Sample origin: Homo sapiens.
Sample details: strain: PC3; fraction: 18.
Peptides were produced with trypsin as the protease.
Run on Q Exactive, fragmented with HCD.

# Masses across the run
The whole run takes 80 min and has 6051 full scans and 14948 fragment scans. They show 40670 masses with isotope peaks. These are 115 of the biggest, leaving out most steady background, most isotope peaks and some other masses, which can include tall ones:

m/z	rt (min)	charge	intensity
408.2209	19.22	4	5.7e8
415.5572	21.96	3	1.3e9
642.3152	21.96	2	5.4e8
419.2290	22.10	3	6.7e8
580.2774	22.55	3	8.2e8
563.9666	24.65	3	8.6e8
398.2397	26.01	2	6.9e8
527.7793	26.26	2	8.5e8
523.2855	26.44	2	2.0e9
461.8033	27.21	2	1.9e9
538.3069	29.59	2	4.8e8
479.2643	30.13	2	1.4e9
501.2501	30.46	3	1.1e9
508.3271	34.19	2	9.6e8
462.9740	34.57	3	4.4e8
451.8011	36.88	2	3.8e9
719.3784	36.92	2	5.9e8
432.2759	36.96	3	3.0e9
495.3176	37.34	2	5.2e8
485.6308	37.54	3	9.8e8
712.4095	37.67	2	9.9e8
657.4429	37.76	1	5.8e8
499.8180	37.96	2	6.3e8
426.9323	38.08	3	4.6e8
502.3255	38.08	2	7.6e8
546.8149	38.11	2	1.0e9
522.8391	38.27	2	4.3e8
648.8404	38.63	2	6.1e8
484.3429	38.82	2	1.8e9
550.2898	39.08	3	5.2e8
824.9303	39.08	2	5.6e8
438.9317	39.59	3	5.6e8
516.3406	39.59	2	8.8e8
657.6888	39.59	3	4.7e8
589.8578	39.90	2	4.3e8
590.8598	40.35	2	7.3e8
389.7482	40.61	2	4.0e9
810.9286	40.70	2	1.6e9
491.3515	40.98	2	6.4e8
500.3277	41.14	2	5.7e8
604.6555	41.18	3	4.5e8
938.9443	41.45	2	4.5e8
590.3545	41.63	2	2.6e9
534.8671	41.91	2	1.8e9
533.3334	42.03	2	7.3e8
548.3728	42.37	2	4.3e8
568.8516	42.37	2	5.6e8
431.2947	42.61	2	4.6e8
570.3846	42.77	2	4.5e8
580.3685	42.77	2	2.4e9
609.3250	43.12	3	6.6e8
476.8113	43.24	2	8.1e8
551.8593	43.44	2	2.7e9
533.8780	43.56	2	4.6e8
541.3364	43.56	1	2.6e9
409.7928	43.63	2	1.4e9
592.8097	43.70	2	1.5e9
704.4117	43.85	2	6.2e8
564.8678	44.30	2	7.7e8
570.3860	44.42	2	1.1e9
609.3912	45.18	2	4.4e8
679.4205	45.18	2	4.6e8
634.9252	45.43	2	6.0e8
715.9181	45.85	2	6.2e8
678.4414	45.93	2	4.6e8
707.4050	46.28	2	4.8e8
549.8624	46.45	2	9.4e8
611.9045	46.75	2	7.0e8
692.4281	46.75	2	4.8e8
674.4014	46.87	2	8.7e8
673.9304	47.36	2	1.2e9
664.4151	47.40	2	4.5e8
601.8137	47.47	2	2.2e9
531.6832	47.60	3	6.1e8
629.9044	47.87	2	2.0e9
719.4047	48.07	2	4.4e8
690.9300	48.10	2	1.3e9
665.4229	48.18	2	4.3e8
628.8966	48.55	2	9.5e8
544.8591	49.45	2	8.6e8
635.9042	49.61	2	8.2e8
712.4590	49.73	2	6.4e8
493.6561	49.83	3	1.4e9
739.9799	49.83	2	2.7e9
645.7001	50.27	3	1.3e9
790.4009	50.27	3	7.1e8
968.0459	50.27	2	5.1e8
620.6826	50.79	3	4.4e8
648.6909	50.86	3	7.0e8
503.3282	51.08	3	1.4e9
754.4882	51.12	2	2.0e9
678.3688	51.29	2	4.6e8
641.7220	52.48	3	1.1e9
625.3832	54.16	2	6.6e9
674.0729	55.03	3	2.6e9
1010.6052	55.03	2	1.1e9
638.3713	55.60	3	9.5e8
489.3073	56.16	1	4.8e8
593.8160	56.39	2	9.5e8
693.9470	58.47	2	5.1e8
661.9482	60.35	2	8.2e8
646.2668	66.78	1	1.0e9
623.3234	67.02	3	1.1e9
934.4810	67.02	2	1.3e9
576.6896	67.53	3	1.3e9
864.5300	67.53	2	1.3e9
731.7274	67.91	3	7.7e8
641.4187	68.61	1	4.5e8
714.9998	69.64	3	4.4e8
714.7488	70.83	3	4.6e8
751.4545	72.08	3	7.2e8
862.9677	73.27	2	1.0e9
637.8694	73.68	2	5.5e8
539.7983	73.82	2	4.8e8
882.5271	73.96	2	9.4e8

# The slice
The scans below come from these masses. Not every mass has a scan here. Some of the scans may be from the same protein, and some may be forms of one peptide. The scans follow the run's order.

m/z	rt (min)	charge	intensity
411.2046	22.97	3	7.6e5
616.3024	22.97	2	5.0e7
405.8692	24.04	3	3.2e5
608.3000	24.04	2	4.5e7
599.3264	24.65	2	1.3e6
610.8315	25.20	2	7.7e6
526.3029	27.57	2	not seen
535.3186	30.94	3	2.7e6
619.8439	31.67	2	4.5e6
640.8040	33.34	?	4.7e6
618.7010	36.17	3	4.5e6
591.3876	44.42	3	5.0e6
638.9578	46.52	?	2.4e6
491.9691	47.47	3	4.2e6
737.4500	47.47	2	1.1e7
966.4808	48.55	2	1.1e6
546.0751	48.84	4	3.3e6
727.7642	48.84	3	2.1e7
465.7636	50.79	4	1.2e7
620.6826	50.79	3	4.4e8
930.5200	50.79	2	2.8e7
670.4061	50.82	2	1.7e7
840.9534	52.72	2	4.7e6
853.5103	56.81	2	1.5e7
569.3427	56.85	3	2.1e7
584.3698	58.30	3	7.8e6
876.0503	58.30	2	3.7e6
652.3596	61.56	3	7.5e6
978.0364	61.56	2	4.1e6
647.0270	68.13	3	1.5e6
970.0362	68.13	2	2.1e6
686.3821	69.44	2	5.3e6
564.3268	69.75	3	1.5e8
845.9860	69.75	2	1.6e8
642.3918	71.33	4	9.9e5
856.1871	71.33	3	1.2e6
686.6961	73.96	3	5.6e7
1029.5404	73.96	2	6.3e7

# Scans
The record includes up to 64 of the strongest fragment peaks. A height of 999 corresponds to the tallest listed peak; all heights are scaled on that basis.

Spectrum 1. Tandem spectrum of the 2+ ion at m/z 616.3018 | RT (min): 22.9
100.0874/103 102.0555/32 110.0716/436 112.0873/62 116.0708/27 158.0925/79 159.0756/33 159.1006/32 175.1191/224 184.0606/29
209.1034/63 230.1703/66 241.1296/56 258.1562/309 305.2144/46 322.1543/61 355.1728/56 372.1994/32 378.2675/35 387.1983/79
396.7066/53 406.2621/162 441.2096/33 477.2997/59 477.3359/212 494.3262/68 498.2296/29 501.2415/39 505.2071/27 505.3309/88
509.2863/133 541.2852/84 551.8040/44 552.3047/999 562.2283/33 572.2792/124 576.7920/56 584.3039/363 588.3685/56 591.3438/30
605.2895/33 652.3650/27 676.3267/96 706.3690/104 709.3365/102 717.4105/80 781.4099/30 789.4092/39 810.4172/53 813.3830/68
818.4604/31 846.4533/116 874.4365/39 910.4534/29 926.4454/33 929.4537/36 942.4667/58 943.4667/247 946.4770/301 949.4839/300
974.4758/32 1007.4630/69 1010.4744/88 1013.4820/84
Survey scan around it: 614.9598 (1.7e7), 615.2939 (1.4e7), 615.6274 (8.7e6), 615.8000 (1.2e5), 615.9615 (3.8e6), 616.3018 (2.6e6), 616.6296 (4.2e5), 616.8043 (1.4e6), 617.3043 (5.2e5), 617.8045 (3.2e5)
Match: [TMTpro]-TVM[Oxidation]EEM[Oxidation]R
How sure: 90%
Alternative assignments: none
Peak assignments: {"Imm-E": 102.0555, "Imm-R-NH3": 112.0873, "y1-NH3": 158.0925, "y1": 175.1191, "y2-CH4SO": 258.1562, "whole tag": 305.2144, "y2": 322.1543, "a1": 378.2675, "y3-CH4SO": 387.1983, "b1": 406.2621, "a2": 477.3359, "b2": 505.3309, "y4-H2O": 562.2283, "precursor-CH4SO++": 584.3039, "b3-CH4SO": 588.3685, "b3": 652.3650, "b4-CH4SO": 717.4105, "b4": 781.4099, "b5-CH4SO": 846.4533, "b5": 910.4534}

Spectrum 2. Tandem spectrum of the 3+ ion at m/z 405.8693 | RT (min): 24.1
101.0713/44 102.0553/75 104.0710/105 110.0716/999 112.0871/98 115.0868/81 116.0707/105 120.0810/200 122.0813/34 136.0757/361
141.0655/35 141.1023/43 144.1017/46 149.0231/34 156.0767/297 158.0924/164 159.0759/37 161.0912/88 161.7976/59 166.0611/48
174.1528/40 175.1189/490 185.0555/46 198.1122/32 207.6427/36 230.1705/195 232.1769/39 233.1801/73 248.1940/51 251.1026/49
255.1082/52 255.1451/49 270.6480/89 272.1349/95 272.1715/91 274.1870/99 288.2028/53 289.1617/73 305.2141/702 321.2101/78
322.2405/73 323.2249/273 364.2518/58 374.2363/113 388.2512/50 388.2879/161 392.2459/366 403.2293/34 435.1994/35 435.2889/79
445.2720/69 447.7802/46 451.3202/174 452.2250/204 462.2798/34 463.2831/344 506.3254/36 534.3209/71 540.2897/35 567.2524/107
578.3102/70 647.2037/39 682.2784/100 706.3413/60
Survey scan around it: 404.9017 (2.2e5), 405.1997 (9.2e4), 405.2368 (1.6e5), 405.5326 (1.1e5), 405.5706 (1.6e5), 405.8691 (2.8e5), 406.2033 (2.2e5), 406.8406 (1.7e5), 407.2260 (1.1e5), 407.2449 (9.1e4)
Match: [TMTpro]-SAADDYNR
How sure: 99%
Alternative assignments: none
Peak assignments: {"Imm-R-NH3": 112.0871, "Imm-Y": 136.0757, "y1-NH3": 158.0924, "y1": 175.1189, "y2-NH3": 272.1349, "y2": 289.1617, "whole tag": 305.2141, "a1": 364.2518, "b1": 392.2459, "y3-NH3": 435.1994, "a2": 435.2889, "b2-H2O": 445.2720, "y3": 452.2250, "b2": 463.2831, "a3": 506.3254, "b3": 534.3209, "y4": 567.2524, "y5": 682.2784}

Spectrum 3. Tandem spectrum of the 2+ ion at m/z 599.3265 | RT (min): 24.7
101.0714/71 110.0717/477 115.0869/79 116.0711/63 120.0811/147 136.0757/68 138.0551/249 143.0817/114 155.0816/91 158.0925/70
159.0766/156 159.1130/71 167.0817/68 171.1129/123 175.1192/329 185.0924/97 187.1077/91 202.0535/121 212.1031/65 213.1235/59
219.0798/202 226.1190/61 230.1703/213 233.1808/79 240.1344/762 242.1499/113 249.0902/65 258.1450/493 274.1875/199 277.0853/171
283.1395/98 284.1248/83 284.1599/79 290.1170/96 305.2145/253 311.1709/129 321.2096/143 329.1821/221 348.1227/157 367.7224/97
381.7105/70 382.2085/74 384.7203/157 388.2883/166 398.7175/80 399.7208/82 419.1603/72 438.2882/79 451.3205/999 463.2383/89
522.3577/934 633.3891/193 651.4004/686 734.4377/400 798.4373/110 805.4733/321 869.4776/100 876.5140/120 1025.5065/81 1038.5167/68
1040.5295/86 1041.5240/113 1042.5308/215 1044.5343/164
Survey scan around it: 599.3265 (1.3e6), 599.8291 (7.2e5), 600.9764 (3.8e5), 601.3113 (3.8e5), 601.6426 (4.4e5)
Match: ASVAAM[Oxidation]EAK[TMTpro]
How sure: 99%
Alternative assignments: none
Peak assignments: {"internal AA-CO": 115.0869, "internal AA": 143.0817, "b2": 159.0766, "internal SV-CO": 159.1130, "internal VA": 171.1129, "internal SV": 187.1077, "internal AM[Oxidation]": 219.0798, "b3-H2O": 240.1344, "internal VAA": 242.1499, "internal M[Oxidation]E-CO": 249.0902, "b3": 258.1450, "internal M[Oxidation]E": 277.0853, "internal AAM[Oxidation]": 290.1170, "whole tag": 305.2145, "b4-H2O": 311.1709, "b4": 329.1821, "internal AM[Oxidation]E": 348.1227, "y4-CH4SO++": 367.7224, "b5-H2O": 382.2085, "y4++": 399.7208, "internal AAM[Oxidation]E": 419.1603, "y1": 451.3205, "y2": 522.3577, "y3-H2O": 633.3891, "y3": 651.4004, "y4-CH4SO": 734.4377, "y4": 798.4373, "y5-CH4SO": 805.4733, "y5": 869.4776, "y6-CH4SO": 876.5140}

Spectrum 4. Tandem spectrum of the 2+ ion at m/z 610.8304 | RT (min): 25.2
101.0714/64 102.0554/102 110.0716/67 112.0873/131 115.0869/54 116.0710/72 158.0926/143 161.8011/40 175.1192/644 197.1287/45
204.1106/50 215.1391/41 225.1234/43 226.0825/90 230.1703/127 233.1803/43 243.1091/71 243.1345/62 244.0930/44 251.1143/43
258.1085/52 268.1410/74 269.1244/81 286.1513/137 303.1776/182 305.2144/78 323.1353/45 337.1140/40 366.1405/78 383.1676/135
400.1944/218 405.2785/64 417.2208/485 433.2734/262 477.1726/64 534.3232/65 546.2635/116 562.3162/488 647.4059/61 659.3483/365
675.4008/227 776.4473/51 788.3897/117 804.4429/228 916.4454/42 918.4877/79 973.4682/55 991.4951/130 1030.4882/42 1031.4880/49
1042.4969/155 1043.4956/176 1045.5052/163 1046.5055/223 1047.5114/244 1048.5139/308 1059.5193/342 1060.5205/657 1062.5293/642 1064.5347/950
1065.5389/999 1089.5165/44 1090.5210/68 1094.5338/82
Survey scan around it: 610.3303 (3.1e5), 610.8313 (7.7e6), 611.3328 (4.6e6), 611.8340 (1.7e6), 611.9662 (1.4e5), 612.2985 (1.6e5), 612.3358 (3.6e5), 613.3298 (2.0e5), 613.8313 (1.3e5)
Match: [TMTpro]-QELENQR
How sure: 99%
Alternative assignments: none
Peak assignments: {"Imm-Q": 101.0714, "Imm-E": 102.0554, "Imm-R-NH3": 112.0873, "y1-NH3": 158.0926, "y1": 175.1192, "y2-NH3": 286.1513, "y2": 303.1776, "whole tag": 305.2144, "y3-NH3": 400.1944, "a1": 405.2785, "y3": 417.2208, "b1": 433.2734, "a2": 534.3232, "y4": 546.2635, "b2": 562.3162, "a3": 647.4059, "y5": 659.3483, "b3": 675.4008, "a4": 776.4473, "y6": 788.3897, "b4": 804.4429, "b5": 918.4877}

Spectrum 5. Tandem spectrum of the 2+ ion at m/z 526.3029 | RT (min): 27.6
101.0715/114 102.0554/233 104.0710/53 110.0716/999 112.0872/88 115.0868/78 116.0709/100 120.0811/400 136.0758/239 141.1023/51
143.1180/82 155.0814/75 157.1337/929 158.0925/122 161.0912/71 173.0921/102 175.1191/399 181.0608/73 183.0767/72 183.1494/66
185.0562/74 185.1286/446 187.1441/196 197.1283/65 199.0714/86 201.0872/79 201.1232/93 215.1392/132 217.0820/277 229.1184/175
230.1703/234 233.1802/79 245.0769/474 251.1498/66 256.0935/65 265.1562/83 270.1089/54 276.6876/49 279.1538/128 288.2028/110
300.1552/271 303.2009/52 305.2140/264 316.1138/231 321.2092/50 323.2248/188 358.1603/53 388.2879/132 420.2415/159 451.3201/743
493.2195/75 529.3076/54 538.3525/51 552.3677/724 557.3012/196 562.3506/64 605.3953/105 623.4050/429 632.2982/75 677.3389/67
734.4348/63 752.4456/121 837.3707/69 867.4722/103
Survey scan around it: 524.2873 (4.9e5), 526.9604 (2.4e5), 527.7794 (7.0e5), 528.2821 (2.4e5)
Match: ALDEATK[TMTpro]
How sure: 99%
Alternative assignments: none
Peak assignments: {"Imm-E": 102.0554, "a2": 157.1337, "b2": 185.1286, "b3": 300.1552, "whole tag": 305.2140, "internal DEA": 316.1138, "internal LDE": 358.1603, "y1": 451.3201, "y2": 552.3677, "y3-H2O": 605.3953, "y3": 623.4050, "y4-H2O": 734.4348, "y4": 752.4456, "y5": 867.4722}

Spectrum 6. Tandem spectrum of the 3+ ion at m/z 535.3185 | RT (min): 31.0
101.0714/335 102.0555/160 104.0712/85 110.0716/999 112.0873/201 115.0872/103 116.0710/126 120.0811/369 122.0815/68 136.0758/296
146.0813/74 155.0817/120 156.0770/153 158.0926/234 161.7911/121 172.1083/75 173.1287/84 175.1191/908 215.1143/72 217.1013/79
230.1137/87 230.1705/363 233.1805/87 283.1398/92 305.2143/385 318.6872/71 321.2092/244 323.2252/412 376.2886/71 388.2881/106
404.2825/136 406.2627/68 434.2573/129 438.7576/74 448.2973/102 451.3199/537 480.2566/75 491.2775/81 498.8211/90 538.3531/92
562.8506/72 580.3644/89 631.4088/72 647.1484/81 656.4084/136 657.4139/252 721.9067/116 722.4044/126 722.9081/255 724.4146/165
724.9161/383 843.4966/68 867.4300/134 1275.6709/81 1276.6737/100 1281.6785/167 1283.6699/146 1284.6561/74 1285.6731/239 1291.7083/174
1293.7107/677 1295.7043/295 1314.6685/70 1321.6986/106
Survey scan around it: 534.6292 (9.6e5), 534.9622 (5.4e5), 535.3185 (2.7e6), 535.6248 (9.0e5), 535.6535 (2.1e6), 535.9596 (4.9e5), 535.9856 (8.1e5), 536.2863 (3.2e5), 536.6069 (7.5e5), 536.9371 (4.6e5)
Match: [TMTpro]-K[TMTpro]SATQFTGR
How sure: 99%
Alternative assignments: none
Peak assignments: {"Imm-Q": 101.0714, "Imm-R-NH3": 112.0873, "Imm-F": 120.0811, "y1-NH3": 158.0926, "y1": 175.1191, "y2-NH3": 215.1143, "whole tag": 305.2143, "b3++": 448.2973, "y4": 480.2566, "b4++": 498.8211, "b5++": 562.8506, "y8": 867.4300}

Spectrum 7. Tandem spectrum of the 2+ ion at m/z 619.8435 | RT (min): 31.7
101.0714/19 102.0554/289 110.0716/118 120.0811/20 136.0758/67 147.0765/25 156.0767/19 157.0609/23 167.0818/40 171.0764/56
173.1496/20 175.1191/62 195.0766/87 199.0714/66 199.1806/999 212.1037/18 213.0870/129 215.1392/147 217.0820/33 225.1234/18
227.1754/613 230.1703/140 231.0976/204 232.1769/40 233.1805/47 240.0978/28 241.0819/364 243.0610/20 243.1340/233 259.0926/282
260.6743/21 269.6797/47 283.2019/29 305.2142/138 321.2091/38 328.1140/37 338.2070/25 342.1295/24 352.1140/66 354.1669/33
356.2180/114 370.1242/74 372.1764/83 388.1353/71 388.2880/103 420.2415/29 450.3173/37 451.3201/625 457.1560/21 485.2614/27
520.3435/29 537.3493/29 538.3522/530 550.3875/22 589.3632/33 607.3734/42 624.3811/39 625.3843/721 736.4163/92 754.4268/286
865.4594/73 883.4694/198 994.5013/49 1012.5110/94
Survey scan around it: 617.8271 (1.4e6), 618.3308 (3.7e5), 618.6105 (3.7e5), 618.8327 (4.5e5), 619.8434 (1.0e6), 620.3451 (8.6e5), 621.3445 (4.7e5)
Match: LLEEESSK[TMTpro]
How sure: 99%
Alternative assignments: none
Peak assignments: {"Imm-E": 102.0554, "internal ES-H2O": 199.0714, "a2": 199.1806, "internal LE-CO": 215.1392, "internal ES": 217.0820, "internal LE-H2O": 225.1234, "b2": 227.1754, "internal EE-CO": 231.0976, "internal EE-H2O": 241.0819, "internal LE": 243.1340, "internal EE": 259.0926, "whole tag": 305.2142, "b3-H2O": 338.2070, "internal LEE-H2O": 354.1669, "b3": 356.2180, "internal EEE-H2O": 370.1242, "internal LEE": 372.1764, "internal EEE": 388.1353, "y1": 451.3201, "b4": 485.2614, "y2-H2O": 520.3435, "y2": 538.3522, "y3-H2O": 607.3734, "y3": 625.3843, "y4-H2O": 736.4163, "y4": 754.4268, "y5-H2O": 865.4594, "y5": 883.4694, "y6-H2O": 994.5013, "y6": 1012.5110}

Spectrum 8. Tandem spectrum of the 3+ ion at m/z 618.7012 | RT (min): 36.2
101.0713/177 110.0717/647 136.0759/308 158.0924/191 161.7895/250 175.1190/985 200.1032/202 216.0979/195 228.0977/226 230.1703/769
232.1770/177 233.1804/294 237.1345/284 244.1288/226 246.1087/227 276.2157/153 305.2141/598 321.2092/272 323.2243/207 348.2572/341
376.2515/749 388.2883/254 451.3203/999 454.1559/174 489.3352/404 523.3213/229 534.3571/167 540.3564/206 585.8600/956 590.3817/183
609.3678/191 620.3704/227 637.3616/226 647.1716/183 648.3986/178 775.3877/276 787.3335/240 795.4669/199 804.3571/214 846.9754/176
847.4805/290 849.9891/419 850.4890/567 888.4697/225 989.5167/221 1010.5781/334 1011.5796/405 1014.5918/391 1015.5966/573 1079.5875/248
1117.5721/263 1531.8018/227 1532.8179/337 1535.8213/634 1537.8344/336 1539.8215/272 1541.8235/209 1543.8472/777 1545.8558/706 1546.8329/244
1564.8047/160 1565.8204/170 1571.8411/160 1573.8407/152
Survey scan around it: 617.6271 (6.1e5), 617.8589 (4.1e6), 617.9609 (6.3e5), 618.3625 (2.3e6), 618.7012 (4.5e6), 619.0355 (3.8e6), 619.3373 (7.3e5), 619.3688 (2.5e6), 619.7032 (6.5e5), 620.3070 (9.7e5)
Match: [TMTpro]-K[TMTpro]QTLC[Carbamidomethyl]LQAQR
How sure: 90%
Alternative assignments: none
Peak assignments: {"Imm-Q": 101.0713, "y1-NH3": 158.0924, "y1": 175.1190, "whole tag": 305.2141, "b4++": 540.3564, "b5++": 620.3704, "y6": 775.3877, "y7": 888.4697, "y8": 989.5167, "y9": 1117.5721}

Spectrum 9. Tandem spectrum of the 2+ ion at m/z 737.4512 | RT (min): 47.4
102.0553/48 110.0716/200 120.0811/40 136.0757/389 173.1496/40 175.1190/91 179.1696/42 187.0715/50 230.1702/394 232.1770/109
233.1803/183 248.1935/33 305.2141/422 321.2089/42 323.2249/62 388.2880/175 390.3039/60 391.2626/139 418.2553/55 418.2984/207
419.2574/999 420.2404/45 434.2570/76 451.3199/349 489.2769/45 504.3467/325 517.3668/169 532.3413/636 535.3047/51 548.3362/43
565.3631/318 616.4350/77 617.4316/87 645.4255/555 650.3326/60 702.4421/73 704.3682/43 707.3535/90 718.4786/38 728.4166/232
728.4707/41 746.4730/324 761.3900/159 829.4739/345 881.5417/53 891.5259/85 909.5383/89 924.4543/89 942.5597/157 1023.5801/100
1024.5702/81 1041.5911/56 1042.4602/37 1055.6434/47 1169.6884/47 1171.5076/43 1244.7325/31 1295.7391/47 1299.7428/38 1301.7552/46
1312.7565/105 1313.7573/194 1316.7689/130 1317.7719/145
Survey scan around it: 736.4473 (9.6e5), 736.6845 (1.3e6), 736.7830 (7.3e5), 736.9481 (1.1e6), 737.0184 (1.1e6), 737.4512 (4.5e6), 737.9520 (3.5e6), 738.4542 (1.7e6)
Match: [TMTpro]-NILTYNK[TMTpro]
How sure: 99%
Alternative assignments: none
Peak assignments: {"Imm-Y": 136.0757, "whole tag": 305.2141, "a1": 391.2626, "b1": 419.2574, "y1": 451.3199, "a2": 504.3467, "b2": 532.3413, "y2-NH3": 548.3362, "y2": 565.3631, "a3": 617.4316, "b3": 645.4255, "a4": 718.4786, "b4": 746.4730, "y4": 829.4739, "a5": 881.5417, "b5-H2O": 891.5259, "b5": 909.5383, "y5": 942.5597, "b6": 1023.5801, "y6": 1055.6434}

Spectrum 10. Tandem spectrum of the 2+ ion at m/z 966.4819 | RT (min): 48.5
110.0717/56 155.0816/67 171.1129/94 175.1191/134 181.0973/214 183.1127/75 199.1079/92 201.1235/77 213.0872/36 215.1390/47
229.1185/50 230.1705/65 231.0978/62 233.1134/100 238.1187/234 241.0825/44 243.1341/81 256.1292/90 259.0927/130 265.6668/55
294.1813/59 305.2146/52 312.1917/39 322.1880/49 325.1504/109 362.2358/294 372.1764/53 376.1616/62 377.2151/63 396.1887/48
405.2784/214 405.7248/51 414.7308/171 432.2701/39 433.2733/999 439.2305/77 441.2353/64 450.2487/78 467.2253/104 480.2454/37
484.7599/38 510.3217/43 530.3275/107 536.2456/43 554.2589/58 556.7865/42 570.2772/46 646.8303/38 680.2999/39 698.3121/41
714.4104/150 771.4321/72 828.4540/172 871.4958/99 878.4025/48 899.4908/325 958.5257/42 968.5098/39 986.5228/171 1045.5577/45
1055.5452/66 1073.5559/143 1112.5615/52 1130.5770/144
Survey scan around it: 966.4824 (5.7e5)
Match: [TMTpro]-GAPPSGGASSGPTIEEVD
How sure: 99%
Alternative assignments: none
Peak assignments: {"internal GP": 155.0816, "internal PT-CO": 171.1129, "internal PT-H2O": 181.0973, "internal PT": 199.1079, "internal EV-CO": 201.1235, "internal TI": 215.1390, "internal EV": 229.1185, "internal EE-CO": 231.0978, "y2": 233.1134, "internal GPT-H2O": 238.1187, "internal EE-H2O": 241.0825, "internal IE": 243.1341, "internal GPT": 256.1292, "internal EE": 259.0927, "internal PTI-H2O": 294.1813, "whole tag": 305.2146, "internal PTI": 312.1917, "b1": 362.2358, "internal IEE": 372.1764, "internal PPSGG": 396.1887, "a2": 405.2784, "b2": 433.2733, "internal PTIE": 441.2353, "internal PPSGGA": 467.2253, "b3": 530.3275, "internal PTIEE": 570.2772, "b5": 714.4104, "b6": 771.4321, "b7": 828.4540, "a8": 871.4958, "b8": 899.4908, "a9": 958.5257, "b9-H2O": 968.5098, "b9": 986.5228, "a10": 1045.5577, "b10-H2O": 1055.5452, "b10": 1073.5559, "b11-H2O": 1112.5615, "b11": 1130.5770}

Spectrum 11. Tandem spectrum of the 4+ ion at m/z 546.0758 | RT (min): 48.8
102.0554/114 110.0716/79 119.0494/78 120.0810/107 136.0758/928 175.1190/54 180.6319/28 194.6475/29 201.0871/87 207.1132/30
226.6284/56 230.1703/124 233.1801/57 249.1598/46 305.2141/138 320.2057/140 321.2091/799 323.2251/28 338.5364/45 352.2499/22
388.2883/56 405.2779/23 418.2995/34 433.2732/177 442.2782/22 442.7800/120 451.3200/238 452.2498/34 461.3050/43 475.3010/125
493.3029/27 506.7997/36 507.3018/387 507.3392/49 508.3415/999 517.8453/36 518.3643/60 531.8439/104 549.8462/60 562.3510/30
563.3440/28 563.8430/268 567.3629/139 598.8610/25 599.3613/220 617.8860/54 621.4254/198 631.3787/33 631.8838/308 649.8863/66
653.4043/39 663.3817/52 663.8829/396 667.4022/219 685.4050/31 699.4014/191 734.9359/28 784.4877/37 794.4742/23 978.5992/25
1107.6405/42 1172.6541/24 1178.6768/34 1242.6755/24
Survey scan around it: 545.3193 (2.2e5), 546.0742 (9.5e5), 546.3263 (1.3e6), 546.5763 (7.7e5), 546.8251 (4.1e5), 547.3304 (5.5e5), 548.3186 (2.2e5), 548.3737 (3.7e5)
Match: [TMTpro]-M[Oxidation]K[TMTpro]EIAEAYLGK[TMTpro]
How sure: 99%
Alternative assignments: none
Peak assignments: {"Imm-E": 102.0554, "Imm-Y": 136.0758, "internal AE": 201.0871, "whole tag": 305.2141, "b2++": 442.7800, "y1": 451.3200, "b1": 452.2498, "b3++": 507.3018, "y2": 508.3415, "internal K[TMTpro]E": 562.3510, "b4++": 563.8430, "b5++": 599.3613, "y3": 621.4254, "b6++": 663.8829, "b7++": 699.4014, "y4": 784.4877}

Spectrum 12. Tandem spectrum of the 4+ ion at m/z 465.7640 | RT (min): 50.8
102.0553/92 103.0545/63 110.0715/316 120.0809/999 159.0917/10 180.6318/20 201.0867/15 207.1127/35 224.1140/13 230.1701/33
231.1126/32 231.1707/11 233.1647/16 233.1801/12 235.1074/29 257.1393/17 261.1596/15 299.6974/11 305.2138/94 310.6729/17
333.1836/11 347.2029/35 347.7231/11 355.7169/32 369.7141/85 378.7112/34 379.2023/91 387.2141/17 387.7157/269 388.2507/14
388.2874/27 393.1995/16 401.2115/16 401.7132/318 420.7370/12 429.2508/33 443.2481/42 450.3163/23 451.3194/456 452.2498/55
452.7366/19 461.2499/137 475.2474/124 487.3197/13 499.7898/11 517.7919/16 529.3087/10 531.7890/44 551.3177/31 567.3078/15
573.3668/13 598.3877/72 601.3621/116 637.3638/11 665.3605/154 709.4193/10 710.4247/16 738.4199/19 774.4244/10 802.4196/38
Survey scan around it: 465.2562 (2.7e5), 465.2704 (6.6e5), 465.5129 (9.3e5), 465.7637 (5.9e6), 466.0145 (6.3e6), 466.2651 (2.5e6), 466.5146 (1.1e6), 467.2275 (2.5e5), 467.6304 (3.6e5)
Match: [TMTpro]-M[Oxidation]VNHFIAEFK[TMTpro]
How sure: 99%
Alternative assignments: none
Peak assignments: {"Imm-E": 102.0553, "Imm-H": 110.0715, "Imm-F": 120.0809, "internal AE": 201.0867, "internal FI-CO": 233.1647, "internal FI": 261.1596, "y2++": 299.6974, "whole tag": 305.2138, "b4-NH3++": 393.1995, "b4++": 401.7132, "y1": 451.3194, "b1": 452.2498, "b5++": 475.2474, "b2-CH4SO": 487.3197, "b6++": 531.7890, "b2": 551.3177, "b7++": 567.3078, "y2": 598.3877, "b3-CH4SO": 601.3621, "a3": 637.3638, "b3": 665.3605, "y3-H2O": 709.4193, "b4-CH4SO": 738.4199, "a4": 774.4244, "b4": 802.4196}

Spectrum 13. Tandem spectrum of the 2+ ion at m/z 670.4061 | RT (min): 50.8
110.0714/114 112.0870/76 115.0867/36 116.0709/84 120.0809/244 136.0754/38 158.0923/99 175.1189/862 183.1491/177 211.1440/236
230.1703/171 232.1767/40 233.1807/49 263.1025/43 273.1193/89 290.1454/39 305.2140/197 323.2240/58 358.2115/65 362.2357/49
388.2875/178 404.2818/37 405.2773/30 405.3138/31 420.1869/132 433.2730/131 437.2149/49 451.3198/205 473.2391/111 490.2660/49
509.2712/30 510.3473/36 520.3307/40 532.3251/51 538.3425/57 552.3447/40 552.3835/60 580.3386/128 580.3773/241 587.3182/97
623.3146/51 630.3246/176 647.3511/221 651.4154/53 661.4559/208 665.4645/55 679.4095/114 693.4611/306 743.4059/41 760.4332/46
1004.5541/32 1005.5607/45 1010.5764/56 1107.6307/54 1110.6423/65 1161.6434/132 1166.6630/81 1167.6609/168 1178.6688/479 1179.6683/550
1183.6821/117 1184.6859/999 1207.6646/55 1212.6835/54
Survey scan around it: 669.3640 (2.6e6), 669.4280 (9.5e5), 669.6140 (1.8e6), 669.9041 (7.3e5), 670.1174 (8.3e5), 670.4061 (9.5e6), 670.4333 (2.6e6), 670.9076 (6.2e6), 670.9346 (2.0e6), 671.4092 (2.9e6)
Match: K[TMTpro]FLPLFDR
How sure: 45%
Alternative assignments: [TMTpro]-KFLPLFDR, 25%; another sequence or form, 30%
The doubt is over which residue is modified.
Peak assignments (first sequence): {"Imm-R-NH3": 112.0870, "Imm-F": 120.0809, "y1-NH3": 158.0923, "y1": 175.1189, "y2-NH3": 273.1193, "y2": 290.1454, "whole tag": 305.2140, "internal FLP": 358.2115, "a1": 405.3138, "y3-NH3": 420.1869, "y3": 437.2149, "internal PLFD": 473.2391, "a2": 552.3835, "b2": 580.3773, "y5-NH3": 630.3246, "y5": 647.3511, "a3": 665.4645, "b3": 693.4611, "y6-NH3": 743.4059, "y6": 760.4332}

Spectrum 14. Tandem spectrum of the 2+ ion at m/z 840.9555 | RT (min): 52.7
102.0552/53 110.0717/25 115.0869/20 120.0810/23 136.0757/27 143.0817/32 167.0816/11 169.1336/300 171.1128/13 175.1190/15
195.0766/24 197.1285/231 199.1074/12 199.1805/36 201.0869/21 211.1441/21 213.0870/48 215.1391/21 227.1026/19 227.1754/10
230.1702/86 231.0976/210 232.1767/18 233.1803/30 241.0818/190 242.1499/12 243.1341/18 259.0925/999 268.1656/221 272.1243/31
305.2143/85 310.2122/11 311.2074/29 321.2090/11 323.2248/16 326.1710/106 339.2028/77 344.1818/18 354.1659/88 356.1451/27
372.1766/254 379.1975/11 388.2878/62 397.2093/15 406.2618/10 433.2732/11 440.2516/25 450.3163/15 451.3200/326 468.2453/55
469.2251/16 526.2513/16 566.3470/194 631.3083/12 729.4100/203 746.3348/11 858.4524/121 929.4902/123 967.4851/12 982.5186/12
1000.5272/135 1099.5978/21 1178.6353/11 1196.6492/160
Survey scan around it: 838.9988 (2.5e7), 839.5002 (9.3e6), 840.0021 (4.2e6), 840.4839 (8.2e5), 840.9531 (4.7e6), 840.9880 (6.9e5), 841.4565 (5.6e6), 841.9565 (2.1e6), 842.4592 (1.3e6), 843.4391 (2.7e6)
Match: EEIIPVAAEYDK[TMTpro]
How sure: 99%
Alternative assignments: none
Peak assignments: {"a1": 102.0552, "internal AA-CO": 115.0869, "Imm-Y": 136.0757, "internal AA": 143.0817, "internal PV-CO": 169.1336, "internal VA": 171.1128, "internal PV": 197.1285, "internal II-CO": 199.1805, "internal AE": 201.0869, "internal IP": 211.1441, "internal EI-CO": 215.1391, "internal II": 227.1754, "a2": 231.0976, "b2-H2O": 241.0818, "internal VAA": 242.1499, "internal EI": 243.1341, "b2": 259.0925, "internal PVA": 268.1656, "internal AAE": 272.1243, "whole tag": 305.2143, "internal IPV": 310.2122, "internal PVAA": 339.2028, "a3": 344.1818, "b3-H2O": 354.1659, "b3": 372.1766, "y1": 451.3200, "internal PVAAE": 468.2453, "y2": 566.3470, "internal PVAAEY": 631.3083, "y3": 729.4100, "y4": 858.4524, "y5": 929.4902, "y6-H2O": 982.5186, "y6": 1000.5272, "y7": 1099.5978, "y8-H2O": 1178.6353, "y8": 1196.6492}

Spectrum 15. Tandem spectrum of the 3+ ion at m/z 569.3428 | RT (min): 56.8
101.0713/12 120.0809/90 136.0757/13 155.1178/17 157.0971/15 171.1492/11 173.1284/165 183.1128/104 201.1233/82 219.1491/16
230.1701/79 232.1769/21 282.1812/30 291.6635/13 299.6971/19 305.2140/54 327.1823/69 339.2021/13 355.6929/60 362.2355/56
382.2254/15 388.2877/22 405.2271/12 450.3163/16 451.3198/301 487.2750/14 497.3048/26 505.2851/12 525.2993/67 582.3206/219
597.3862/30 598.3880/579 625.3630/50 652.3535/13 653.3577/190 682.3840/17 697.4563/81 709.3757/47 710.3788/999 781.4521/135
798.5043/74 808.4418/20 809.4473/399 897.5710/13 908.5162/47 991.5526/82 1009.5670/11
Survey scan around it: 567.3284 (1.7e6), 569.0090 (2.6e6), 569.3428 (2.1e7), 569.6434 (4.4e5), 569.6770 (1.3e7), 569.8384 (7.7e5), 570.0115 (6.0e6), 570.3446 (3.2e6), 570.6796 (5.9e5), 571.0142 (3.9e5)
Match: [TMTpro]-GYGAGVVTVFK[TMTpro]
How sure: 99%
Alternative assignments: none
Peak assignments: {"Imm-F": 120.0809, "Imm-Y": 136.0757, "internal GV": 157.0971, "internal VT-CO": 173.1284, "internal VT-H2O": 183.1128, "internal VT": 201.1233, "y2++": 299.6971, "whole tag": 305.2140, "b1": 362.2355, "y1": 451.3198, "a2": 497.3048, "b2": 525.2993, "b3": 582.3206, "y2": 598.3880, "a4": 625.3630, "b4": 653.3577, "a5": 682.3840, "y3": 697.4563, "b5": 710.3788, "a6": 781.4521, "y4": 798.5043, "b6": 809.4473, "y5": 897.5710, "b7": 908.5162, "b8-H2O": 991.5526, "b8": 1009.5670}

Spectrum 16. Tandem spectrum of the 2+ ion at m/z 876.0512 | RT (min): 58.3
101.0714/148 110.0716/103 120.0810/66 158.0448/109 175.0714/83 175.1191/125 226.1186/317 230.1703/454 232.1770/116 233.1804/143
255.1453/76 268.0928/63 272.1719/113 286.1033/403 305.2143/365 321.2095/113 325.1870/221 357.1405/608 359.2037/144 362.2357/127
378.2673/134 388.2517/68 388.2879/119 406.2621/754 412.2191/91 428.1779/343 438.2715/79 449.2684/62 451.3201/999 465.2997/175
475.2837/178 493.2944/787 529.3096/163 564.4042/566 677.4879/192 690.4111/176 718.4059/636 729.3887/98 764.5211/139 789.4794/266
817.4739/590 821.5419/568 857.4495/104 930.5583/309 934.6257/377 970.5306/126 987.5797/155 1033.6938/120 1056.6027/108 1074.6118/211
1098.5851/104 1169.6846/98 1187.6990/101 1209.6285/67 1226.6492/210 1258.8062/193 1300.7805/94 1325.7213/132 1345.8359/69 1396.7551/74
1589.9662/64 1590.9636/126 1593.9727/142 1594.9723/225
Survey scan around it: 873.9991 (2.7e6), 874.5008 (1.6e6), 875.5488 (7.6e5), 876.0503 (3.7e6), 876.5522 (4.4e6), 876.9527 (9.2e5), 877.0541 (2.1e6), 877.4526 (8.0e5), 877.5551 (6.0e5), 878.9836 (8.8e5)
Match: [TMTpro]-TSPQVLGSILK[TMTpro]
How sure: 99%
Alternative assignments: none
Peak assignments: {"Imm-Q": 101.0714, "internal PQ": 226.1186, "whole tag": 305.2143, "internal PQV": 325.1870, "a1": 378.2673, "b1": 406.2621, "internal SPQV": 412.2191, "internal PQVL": 438.2715, "y1": 451.3201, "a2": 465.2997, "b2-H2O": 475.2837, "b2": 493.2944, "y2": 564.4042, "y3": 677.4879, "a4": 690.4111, "b4": 718.4059, "y4": 764.5211, "a5": 789.4794, "b5": 817.4739, "y5": 821.5419, "b6": 930.5583, "y6": 934.6257, "b7": 987.5797, "y7": 1033.6938, "b8-H2O": 1056.6027, "b8": 1074.6118, "b9-H2O": 1169.6846, "b9": 1187.6990, "y9": 1258.8062, "b10": 1300.7805, "y10": 1345.8359}

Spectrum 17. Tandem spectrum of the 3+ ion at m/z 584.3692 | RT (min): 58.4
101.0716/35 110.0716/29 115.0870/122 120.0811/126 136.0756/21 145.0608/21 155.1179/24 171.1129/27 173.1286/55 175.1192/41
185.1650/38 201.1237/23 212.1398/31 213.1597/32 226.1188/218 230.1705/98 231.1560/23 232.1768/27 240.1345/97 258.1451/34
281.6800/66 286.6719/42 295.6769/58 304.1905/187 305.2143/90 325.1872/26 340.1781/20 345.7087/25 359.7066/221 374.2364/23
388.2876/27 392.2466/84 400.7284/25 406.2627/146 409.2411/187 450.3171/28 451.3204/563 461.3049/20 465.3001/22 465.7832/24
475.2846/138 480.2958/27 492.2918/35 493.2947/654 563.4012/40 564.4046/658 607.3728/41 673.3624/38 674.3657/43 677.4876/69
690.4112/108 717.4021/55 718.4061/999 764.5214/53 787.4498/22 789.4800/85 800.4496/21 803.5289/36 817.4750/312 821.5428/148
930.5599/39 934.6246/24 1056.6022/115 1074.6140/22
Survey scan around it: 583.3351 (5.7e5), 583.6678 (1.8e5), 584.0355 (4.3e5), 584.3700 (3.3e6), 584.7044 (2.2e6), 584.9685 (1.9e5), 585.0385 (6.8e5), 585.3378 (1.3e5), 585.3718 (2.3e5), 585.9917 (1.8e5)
Same neutral mass as scan 16, at another charge and at about the same time. Recurring here: scan 16's b6, b8, y1, y2, y3, y4, y5 and y6.
Match: [TMTpro]-TSPQVLGSILK[TMTpro]
How sure: 99%
Alternative assignments: none
Peak assignments: {"Imm-Q": 101.0716, "internal GS": 145.0608, "internal LG": 171.1129, "internal SI-CO": 173.1286, "internal VL-CO": 185.1650, "internal SI": 201.1237, "internal VL": 213.1597, "internal PQ": 226.1188, "internal LGS-H2O": 240.1345, "internal LGS": 258.1451, "whole tag": 305.2143, "internal PQV": 325.1872, "b1": 406.2627, "y1": 451.3204, "a2": 465.3001, "b2-H2O": 475.2846, "b2": 493.2947, "y2": 564.4046, "y3": 677.4876, "a4": 690.4112, "b4": 718.4061, "y4": 764.5214, "a5": 789.4800, "b5-NH3": 800.4496, "y5-H2O": 803.5289, "b5": 817.4750, "y5": 821.5428, "b6": 930.5599, "y6": 934.6246, "b8-H2O": 1056.6022, "b8": 1074.6140}

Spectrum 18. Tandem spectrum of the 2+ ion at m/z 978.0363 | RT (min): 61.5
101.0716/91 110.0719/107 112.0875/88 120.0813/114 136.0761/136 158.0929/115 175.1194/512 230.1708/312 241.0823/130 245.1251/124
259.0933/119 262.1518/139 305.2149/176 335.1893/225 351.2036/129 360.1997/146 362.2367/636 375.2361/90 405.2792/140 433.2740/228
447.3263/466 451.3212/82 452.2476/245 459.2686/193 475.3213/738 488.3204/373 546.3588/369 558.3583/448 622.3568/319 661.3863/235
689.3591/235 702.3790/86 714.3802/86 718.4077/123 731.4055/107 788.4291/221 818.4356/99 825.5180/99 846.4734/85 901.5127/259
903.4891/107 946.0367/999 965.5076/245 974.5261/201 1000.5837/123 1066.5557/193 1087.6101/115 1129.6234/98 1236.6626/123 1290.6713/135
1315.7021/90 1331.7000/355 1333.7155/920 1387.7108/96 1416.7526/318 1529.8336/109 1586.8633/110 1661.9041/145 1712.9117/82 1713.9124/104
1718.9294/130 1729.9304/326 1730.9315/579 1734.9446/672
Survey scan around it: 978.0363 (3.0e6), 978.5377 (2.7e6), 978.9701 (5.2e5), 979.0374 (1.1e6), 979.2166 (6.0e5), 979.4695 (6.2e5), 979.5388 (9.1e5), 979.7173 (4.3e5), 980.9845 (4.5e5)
Match: [TMTpro]-GLM[Oxidation]PGLTFSNELISR
How sure: 99%
Alternative assignments: none
Peak assignments: {"Imm-R-NH3": 112.0875, "Imm-F": 120.0813, "y1-NH3": 158.0929, "y1": 175.1194, "y2-NH3": 245.1251, "y2": 262.1518, "whole tag": 305.2149, "b1": 362.2367, "y3": 375.2361, "a2": 447.3263, "b2": 475.3213, "y4": 488.3204, "b3-CH4SO": 558.3583, "b3": 622.3568, "y6-NH3": 714.3802, "y6": 731.4055, "y7": 818.4356, "b6-CH4SO": 825.5180, "precursor-CH4SO++": 946.0367, "y8": 965.5076, "y9": 1066.5557, "y11": 1236.6626, "y12-H2O": 1315.7021, "y12": 1333.7155, "y13-CH4SO": 1416.7526, "y14-CH4SO": 1529.8336}

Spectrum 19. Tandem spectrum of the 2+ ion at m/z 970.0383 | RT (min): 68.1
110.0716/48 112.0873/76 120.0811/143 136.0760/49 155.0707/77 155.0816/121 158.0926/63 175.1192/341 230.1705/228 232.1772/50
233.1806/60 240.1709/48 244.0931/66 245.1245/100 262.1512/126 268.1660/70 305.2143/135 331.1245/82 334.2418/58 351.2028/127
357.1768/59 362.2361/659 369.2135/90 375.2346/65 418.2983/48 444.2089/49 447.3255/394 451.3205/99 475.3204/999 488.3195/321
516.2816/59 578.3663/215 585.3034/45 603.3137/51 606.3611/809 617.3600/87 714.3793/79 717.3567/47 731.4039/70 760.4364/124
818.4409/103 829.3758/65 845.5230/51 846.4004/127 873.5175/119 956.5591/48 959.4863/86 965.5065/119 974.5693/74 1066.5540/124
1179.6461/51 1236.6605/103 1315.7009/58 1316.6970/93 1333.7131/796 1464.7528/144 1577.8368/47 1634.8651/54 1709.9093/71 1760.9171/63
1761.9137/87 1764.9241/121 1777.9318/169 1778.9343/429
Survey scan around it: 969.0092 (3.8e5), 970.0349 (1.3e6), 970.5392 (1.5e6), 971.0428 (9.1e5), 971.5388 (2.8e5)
Compared with scan 18, this peptide measures about 16.00 Da lighter. The peaks in common include that scan's y3, y4, y6, y7, y8, y9, y11 and y12. Moved by the same mass: scan 18's b3 to 606.3611.
Match: [TMTpro]-GLMPGLTFSNELISR
How sure: 99%
Alternative assignments: none
Peak assignments: {"Imm-R-NH3": 112.0873, "Imm-F": 120.0811, "internal PG": 155.0816, "y1-NH3": 158.0926, "y1": 175.1192, "internal NE": 244.0931, "y2-NH3": 245.1245, "y2": 262.1512, "internal PGL": 268.1660, "whole tag": 305.2143, "internal SNE": 331.1245, "a1": 334.2418, "internal NEL": 357.1768, "b1": 362.2361, "internal PGLT": 369.2135, "y3": 375.2346, "internal SNEL": 444.2089, "a2": 447.3255, "b2": 475.3204, "y4": 488.3195, "internal PGLTF": 516.2816, "a3": 578.3663, "internal PGLTFS": 603.3137, "b3": 606.3611, "y5": 617.3600, "y6-NH3": 714.3793, "y6": 731.4039, "b5": 760.4364, "y7": 818.4409, "a6": 845.5230, "b6": 873.5175, "b7-H2O": 956.5591, "y8": 965.5065, "b7": 974.5693, "y9": 1066.5540, "y10": 1179.6461, "y11": 1236.6605, "y12-H2O": 1315.7009, "y12-NH3": 1316.6970, "y12": 1333.7131, "y13": 1464.7528, "y14": 1577.8368}

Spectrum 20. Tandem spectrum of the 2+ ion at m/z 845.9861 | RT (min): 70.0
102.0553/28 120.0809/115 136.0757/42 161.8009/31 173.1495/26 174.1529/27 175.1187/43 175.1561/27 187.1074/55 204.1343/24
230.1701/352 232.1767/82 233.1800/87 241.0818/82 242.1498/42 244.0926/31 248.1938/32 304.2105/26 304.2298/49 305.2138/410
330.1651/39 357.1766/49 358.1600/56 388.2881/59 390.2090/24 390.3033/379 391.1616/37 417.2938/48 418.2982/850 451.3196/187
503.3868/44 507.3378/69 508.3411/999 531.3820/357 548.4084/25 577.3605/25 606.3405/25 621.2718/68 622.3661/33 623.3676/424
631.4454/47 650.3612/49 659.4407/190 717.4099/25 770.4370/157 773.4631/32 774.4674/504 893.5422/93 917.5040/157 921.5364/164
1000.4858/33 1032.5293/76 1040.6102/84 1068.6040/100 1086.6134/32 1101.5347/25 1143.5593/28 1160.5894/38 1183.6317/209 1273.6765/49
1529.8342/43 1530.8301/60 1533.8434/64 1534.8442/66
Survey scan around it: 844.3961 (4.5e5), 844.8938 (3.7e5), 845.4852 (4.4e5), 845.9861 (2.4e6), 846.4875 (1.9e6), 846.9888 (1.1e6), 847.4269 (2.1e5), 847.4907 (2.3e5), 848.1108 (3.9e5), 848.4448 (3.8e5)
Match: [TMTpro]-LLQDFFN[Deamidated]GK[TMTpro]
How sure: 99%
Alternative assignments: none
Peak assignments: {"Imm-F": 120.0809, "internal LQ": 242.1498, "internal QD": 244.0926, "whole tag": 305.2138, "internal LQD": 357.1766, "a1": 390.3033, "internal QDF": 391.1616, "b1": 418.2982, "y1": 451.3196, "a2": 503.3868, "y2": 508.3411, "b2": 531.3820, "y3-NH3": 606.3405, "y3": 623.3676, "a3": 631.4454, "b3": 659.4407, "y4": 770.4370, "b4": 774.4674, "a5": 893.5422, "y5": 917.5040, "b5": 921.5364, "y6": 1032.5293, "a6": 1040.6102, "b6": 1068.6040, "y7-NH3": 1143.5593, "y7": 1160.5894, "b7": 1183.6317, "y8": 1273.6765}

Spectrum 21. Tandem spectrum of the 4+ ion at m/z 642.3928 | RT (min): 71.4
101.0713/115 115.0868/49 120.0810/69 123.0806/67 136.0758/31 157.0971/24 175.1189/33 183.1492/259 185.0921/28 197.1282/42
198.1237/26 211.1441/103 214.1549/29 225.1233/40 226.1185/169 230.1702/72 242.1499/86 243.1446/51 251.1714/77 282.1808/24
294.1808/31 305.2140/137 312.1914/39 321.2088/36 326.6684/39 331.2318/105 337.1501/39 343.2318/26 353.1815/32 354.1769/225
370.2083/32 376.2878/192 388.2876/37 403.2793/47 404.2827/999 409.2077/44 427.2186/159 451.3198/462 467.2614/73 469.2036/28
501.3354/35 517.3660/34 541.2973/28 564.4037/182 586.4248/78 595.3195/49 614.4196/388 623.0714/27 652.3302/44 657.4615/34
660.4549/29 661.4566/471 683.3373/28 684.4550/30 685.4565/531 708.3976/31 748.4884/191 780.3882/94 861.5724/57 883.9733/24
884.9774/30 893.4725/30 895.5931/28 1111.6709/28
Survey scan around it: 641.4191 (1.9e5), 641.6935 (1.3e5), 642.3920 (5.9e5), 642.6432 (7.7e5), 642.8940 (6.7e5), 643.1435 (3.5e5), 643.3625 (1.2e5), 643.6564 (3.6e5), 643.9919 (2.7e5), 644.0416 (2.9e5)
Match: [TMTpro]-VPLAPITDPQQLQLSPLK[TMTpro]
How sure: 99%
Alternative assignments: none
Peak assignments: {"Imm-Q": 101.0713, "internal SP-CO": 157.0971, "internal PL-CO": 183.1492, "internal SP": 185.0921, "internal PQ-CO": 198.1237, "internal PL": 211.1441, "internal QL-CO": 214.1549, "internal PQ": 226.1185, "internal QL": 242.1499, "internal PLA": 282.1808, "internal PIT-H2O": 294.1808, "whole tag": 305.2140, "internal PIT": 312.1914, "y3++": 331.2318, "internal PQQ": 354.1769, "internal QQL": 370.2083, "a1": 376.2878, "b1": 404.2827, "internal PITD": 427.2186, "y1": 451.3198, "internal PQQL": 467.2614, "internal DPQQ": 469.2036, "b2": 501.3354, "y2": 564.4037, "a3": 586.4248, "internal PQQLQ": 595.3195, "b3": 614.4196, "internal PITDPQ": 652.3302, "a4": 657.4615, "y3": 661.4566, "b4": 685.4565, "y4": 748.4884, "y5": 861.5724, "b6": 895.5931, "b8": 1111.6709}

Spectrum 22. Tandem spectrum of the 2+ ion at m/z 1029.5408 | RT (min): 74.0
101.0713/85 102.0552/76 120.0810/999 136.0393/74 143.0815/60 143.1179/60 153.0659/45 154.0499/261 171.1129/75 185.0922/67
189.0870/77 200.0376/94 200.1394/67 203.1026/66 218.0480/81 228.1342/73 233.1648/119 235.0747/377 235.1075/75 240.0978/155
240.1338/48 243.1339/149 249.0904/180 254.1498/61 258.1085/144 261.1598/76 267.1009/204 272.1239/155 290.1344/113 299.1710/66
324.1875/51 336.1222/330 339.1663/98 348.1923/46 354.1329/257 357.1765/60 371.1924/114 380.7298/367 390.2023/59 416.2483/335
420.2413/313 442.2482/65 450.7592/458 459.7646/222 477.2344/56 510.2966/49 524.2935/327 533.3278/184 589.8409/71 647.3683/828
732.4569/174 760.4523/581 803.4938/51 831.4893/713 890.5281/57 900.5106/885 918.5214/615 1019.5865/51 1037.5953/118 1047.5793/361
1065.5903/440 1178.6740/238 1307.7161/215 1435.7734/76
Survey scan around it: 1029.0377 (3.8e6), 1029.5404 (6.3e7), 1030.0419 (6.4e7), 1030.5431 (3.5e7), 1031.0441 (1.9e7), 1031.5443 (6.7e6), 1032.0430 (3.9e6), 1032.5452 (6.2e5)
Match: [TMTpro]-DINLASFIEQVAVSM[Oxidation]T
How sure: 99%
Alternative assignments: none
Peak assignments: {"Imm-Q": 101.0713, "y1-H2O": 102.0552, "Imm-F": 120.0810, "internal VA-CO": 143.1179, "internal VA": 171.1129, "internal IN-CO": 200.1394, "y2-CH4SO": 203.1026, "internal IN": 228.1342, "internal FI-CO": 233.1648, "internal SM[Oxidation]": 235.0747, "internal SF": 235.1075, "internal EQ-H2O": 240.0978, "internal IE": 243.1339, "y2-H2O": 249.0904, "internal EQ": 258.1085, "internal FI": 261.1598, "y2": 267.1009, "y3-CH4SO": 290.1344, "internal NLA": 299.1710, "y3-H2O": 336.1222, "internal EQV-H2O": 339.1663, "internal SFI": 348.1923, "y3": 354.1329, "internal EQV": 357.1765, "internal IEQ": 371.1924, "internal FIE": 390.2023, "b1": 420.2413, "internal SFIE": 477.2344, "b2": 533.3278, "b3": 647.3683, "a4": 732.4569, "b4": 760.4523, "a5": 803.4938, "b5": 831.4893, "a6": 890.5281, "b6-H2O": 900.5106, "b6": 918.5214, "a7": 1037.5953, "b7-H2O": 1047.5793, "b7": 1065.5903, "b8": 1178.6740, "b9": 1307.7161, "b10": 1435.7734}

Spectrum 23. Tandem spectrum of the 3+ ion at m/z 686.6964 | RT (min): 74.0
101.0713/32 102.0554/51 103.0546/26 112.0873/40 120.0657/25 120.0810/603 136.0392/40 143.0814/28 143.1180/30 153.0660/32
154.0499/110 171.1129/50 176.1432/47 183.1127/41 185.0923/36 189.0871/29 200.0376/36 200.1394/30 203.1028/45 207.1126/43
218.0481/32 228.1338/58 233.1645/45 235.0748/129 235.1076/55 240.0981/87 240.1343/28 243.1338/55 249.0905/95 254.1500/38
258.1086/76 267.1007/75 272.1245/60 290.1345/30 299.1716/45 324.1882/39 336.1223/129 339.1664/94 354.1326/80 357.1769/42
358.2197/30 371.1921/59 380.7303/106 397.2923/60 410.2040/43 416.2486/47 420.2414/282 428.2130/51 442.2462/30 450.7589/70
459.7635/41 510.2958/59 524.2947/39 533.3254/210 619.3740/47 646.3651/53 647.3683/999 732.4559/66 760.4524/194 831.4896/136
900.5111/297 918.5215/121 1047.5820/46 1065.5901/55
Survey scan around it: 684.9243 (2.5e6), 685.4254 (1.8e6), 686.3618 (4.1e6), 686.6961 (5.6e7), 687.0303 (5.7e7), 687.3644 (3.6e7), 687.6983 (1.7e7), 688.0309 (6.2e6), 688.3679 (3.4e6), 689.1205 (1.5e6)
Same neutral mass as scan 22, at another charge and at about the same time. Recurring here: that scan's b2, b3, b4, b5, b6, b7, y2 and y3.
Match: [TMTpro]-DINLASFIEQVAVSM[Oxidation]T
How sure: 99%
Alternative assignments: none
Peak assignments: {"Imm-Q": 101.0713, "y1-H2O": 102.0554, "y1": 120.0657, "Imm-F": 120.0810, "internal VA-CO": 143.1180, "internal VA": 171.1129, "internal IN-CO": 200.1394, "y2-CH4SO": 203.1028, "internal SF-CO": 207.1126, "internal IN": 228.1338, "internal SM[Oxidation]": 235.0748, "internal SF": 235.1076, "internal EQ-H2O": 240.0981, "internal IE": 243.1338, "y2-H2O": 249.0905, "internal EQ": 258.1086, "y2": 267.1007, "y3-CH4SO": 290.1345, "internal NLA": 299.1716, "y3-H2O": 336.1223, "internal EQV-H2O": 339.1664, "y3": 354.1326, "internal EQV": 357.1769, "internal IEQ": 371.1921, "b1": 420.2414, "internal EQVA": 428.2130, "b2": 533.3254, "a3": 619.3740, "b3": 647.3683, "a4": 732.4559, "b4": 760.4524, "b5": 831.4896, "b6-H2O": 900.5111, "b6": 918.5215, "b7-H2O": 1047.5820, "b7": 1065.5901}

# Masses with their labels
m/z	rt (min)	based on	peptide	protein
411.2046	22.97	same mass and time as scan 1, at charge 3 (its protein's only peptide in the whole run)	[TMTpro]-TVM[Oxidation]EEM[Oxidation]R	CARS1 (rests on one peptide)
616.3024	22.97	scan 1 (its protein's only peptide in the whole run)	[TMTpro]-TVM[Oxidation]EEM[Oxidation]R	CARS1 (rests on one peptide)
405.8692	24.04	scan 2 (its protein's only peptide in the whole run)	[TMTpro]-SAADDYNR	SNX6 (rests on one peptide)
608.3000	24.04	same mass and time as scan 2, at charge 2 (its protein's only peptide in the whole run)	[TMTpro]-SAADDYNR	SNX6 (rests on one peptide)
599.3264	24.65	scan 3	ASVAAM[Oxidation]EAK[TMTpro]	TP53BP1
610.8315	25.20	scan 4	[TMTpro]-QELENQR	SWAP70
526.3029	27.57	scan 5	ALDEATK[TMTpro]	ACADM
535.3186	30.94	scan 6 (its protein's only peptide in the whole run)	[TMTpro]-K[TMTpro]SATQFTGR	NAXE (rests on one peptide)
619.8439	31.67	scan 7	LLEEESSK[TMTpro]	SWAP70
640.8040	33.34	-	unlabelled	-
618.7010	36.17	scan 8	[TMTpro]-K[TMTpro]QTLC[Carbamidomethyl]LQAQR	WASHC2A
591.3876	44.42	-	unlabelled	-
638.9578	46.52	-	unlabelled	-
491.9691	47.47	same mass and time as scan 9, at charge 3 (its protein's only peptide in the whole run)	[TMTpro]-NILTYNK[TMTpro]	AIDA (rests on one peptide)
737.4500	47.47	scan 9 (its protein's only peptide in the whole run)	[TMTpro]-NILTYNK[TMTpro]	AIDA (rests on one peptide)
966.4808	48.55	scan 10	[TMTpro]-GAPPSGGASSGPTIEEVD	HSPA8
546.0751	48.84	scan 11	[TMTpro]-M[Oxidation]K[TMTpro]EIAEAYLGK[TMTpro]	HSPA8
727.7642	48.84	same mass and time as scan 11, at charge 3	[TMTpro]-M[Oxidation]K[TMTpro]EIAEAYLGK[TMTpro]	HSPA8
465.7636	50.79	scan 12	[TMTpro]-M[Oxidation]VNHFIAEFK[TMTpro]	HSPA8
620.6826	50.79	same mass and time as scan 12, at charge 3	[TMTpro]-M[Oxidation]VNHFIAEFK[TMTpro]	HSPA8
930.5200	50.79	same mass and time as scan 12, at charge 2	[TMTpro]-M[Oxidation]VNHFIAEFK[TMTpro]	HSPA8
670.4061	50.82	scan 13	K[TMTpro]FLPLFDR (only a guess)	HSPE1, if the peptide is right
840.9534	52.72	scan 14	EEIIPVAAEYDK[TMTpro]	ACADM
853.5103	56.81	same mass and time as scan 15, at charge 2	[TMTpro]-GYGAGVVTVFK[TMTpro]	ADPRS
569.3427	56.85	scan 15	[TMTpro]-GYGAGVVTVFK[TMTpro]	ADPRS
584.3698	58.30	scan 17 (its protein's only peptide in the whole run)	[TMTpro]-TSPQVLGSILK[TMTpro]	NUFIP2 (rests on one peptide)
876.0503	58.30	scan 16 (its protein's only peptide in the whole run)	[TMTpro]-TSPQVLGSILK[TMTpro]	NUFIP2 (rests on one peptide)
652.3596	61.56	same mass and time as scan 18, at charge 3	[TMTpro]-GLM[Oxidation]PGLTFSNELISR	RRM2 (or a close relative)
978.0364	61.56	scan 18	[TMTpro]-GLM[Oxidation]PGLTFSNELISR	RRM2 (or a close relative)
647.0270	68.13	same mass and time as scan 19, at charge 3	[TMTpro]-GLMPGLTFSNELISR	RRM2 (or a close relative)
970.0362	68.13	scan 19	[TMTpro]-GLMPGLTFSNELISR	RRM2 (or a close relative)
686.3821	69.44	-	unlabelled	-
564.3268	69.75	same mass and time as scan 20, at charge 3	[TMTpro]-LLQDFFN[Deamidated]GK[TMTpro]	HSPA8 (or a close relative)
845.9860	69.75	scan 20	[TMTpro]-LLQDFFN[Deamidated]GK[TMTpro]	HSPA8 (or a close relative)
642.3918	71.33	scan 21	[TMTpro]-VPLAPITDPQQLQLSPLK[TMTpro]	RRM2
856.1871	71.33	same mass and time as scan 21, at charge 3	[TMTpro]-VPLAPITDPQQLQLSPLK[TMTpro]	RRM2
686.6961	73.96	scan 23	[TMTpro]-DINLASFIEQVAVSM[Oxidation]T	PCBD1
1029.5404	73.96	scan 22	[TMTpro]-DINLASFIEQVAVSM[Oxidation]T	PCBD1

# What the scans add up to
- Scans 4 and 7: 2 peptides of Switch-associated protein 70 (SWAP70, Q9UH65). These scans cover residues 453-460 and 483-489 of its 585 residues.
- Scans 5 and 14: 2 peptides of Medium-chain specific acyl-CoA dehydrogenase, mitochondrial (ACADM, P11310). These scans cover residues 58-69 and 295-301 of its 421 residues.
- Scans 10, 11, 12 and 20: 4 peptides of Heat shock cognate 71 kDa protein (HSPA8, P11142). These scans cover residues 127-137, 237-246, 349-357 and 629-646 of its 646 residues. 1 of the peptides could also come from a close relative.
- Scans 18, 19 and 21: 2 peptides of Ribonucleoside-diphosphate reductase subunit M2 (RRM2, P31350). These scans cover residues 6-23 and 250-264 of its 389 residues. 1 of the peptides could also come from a close relative.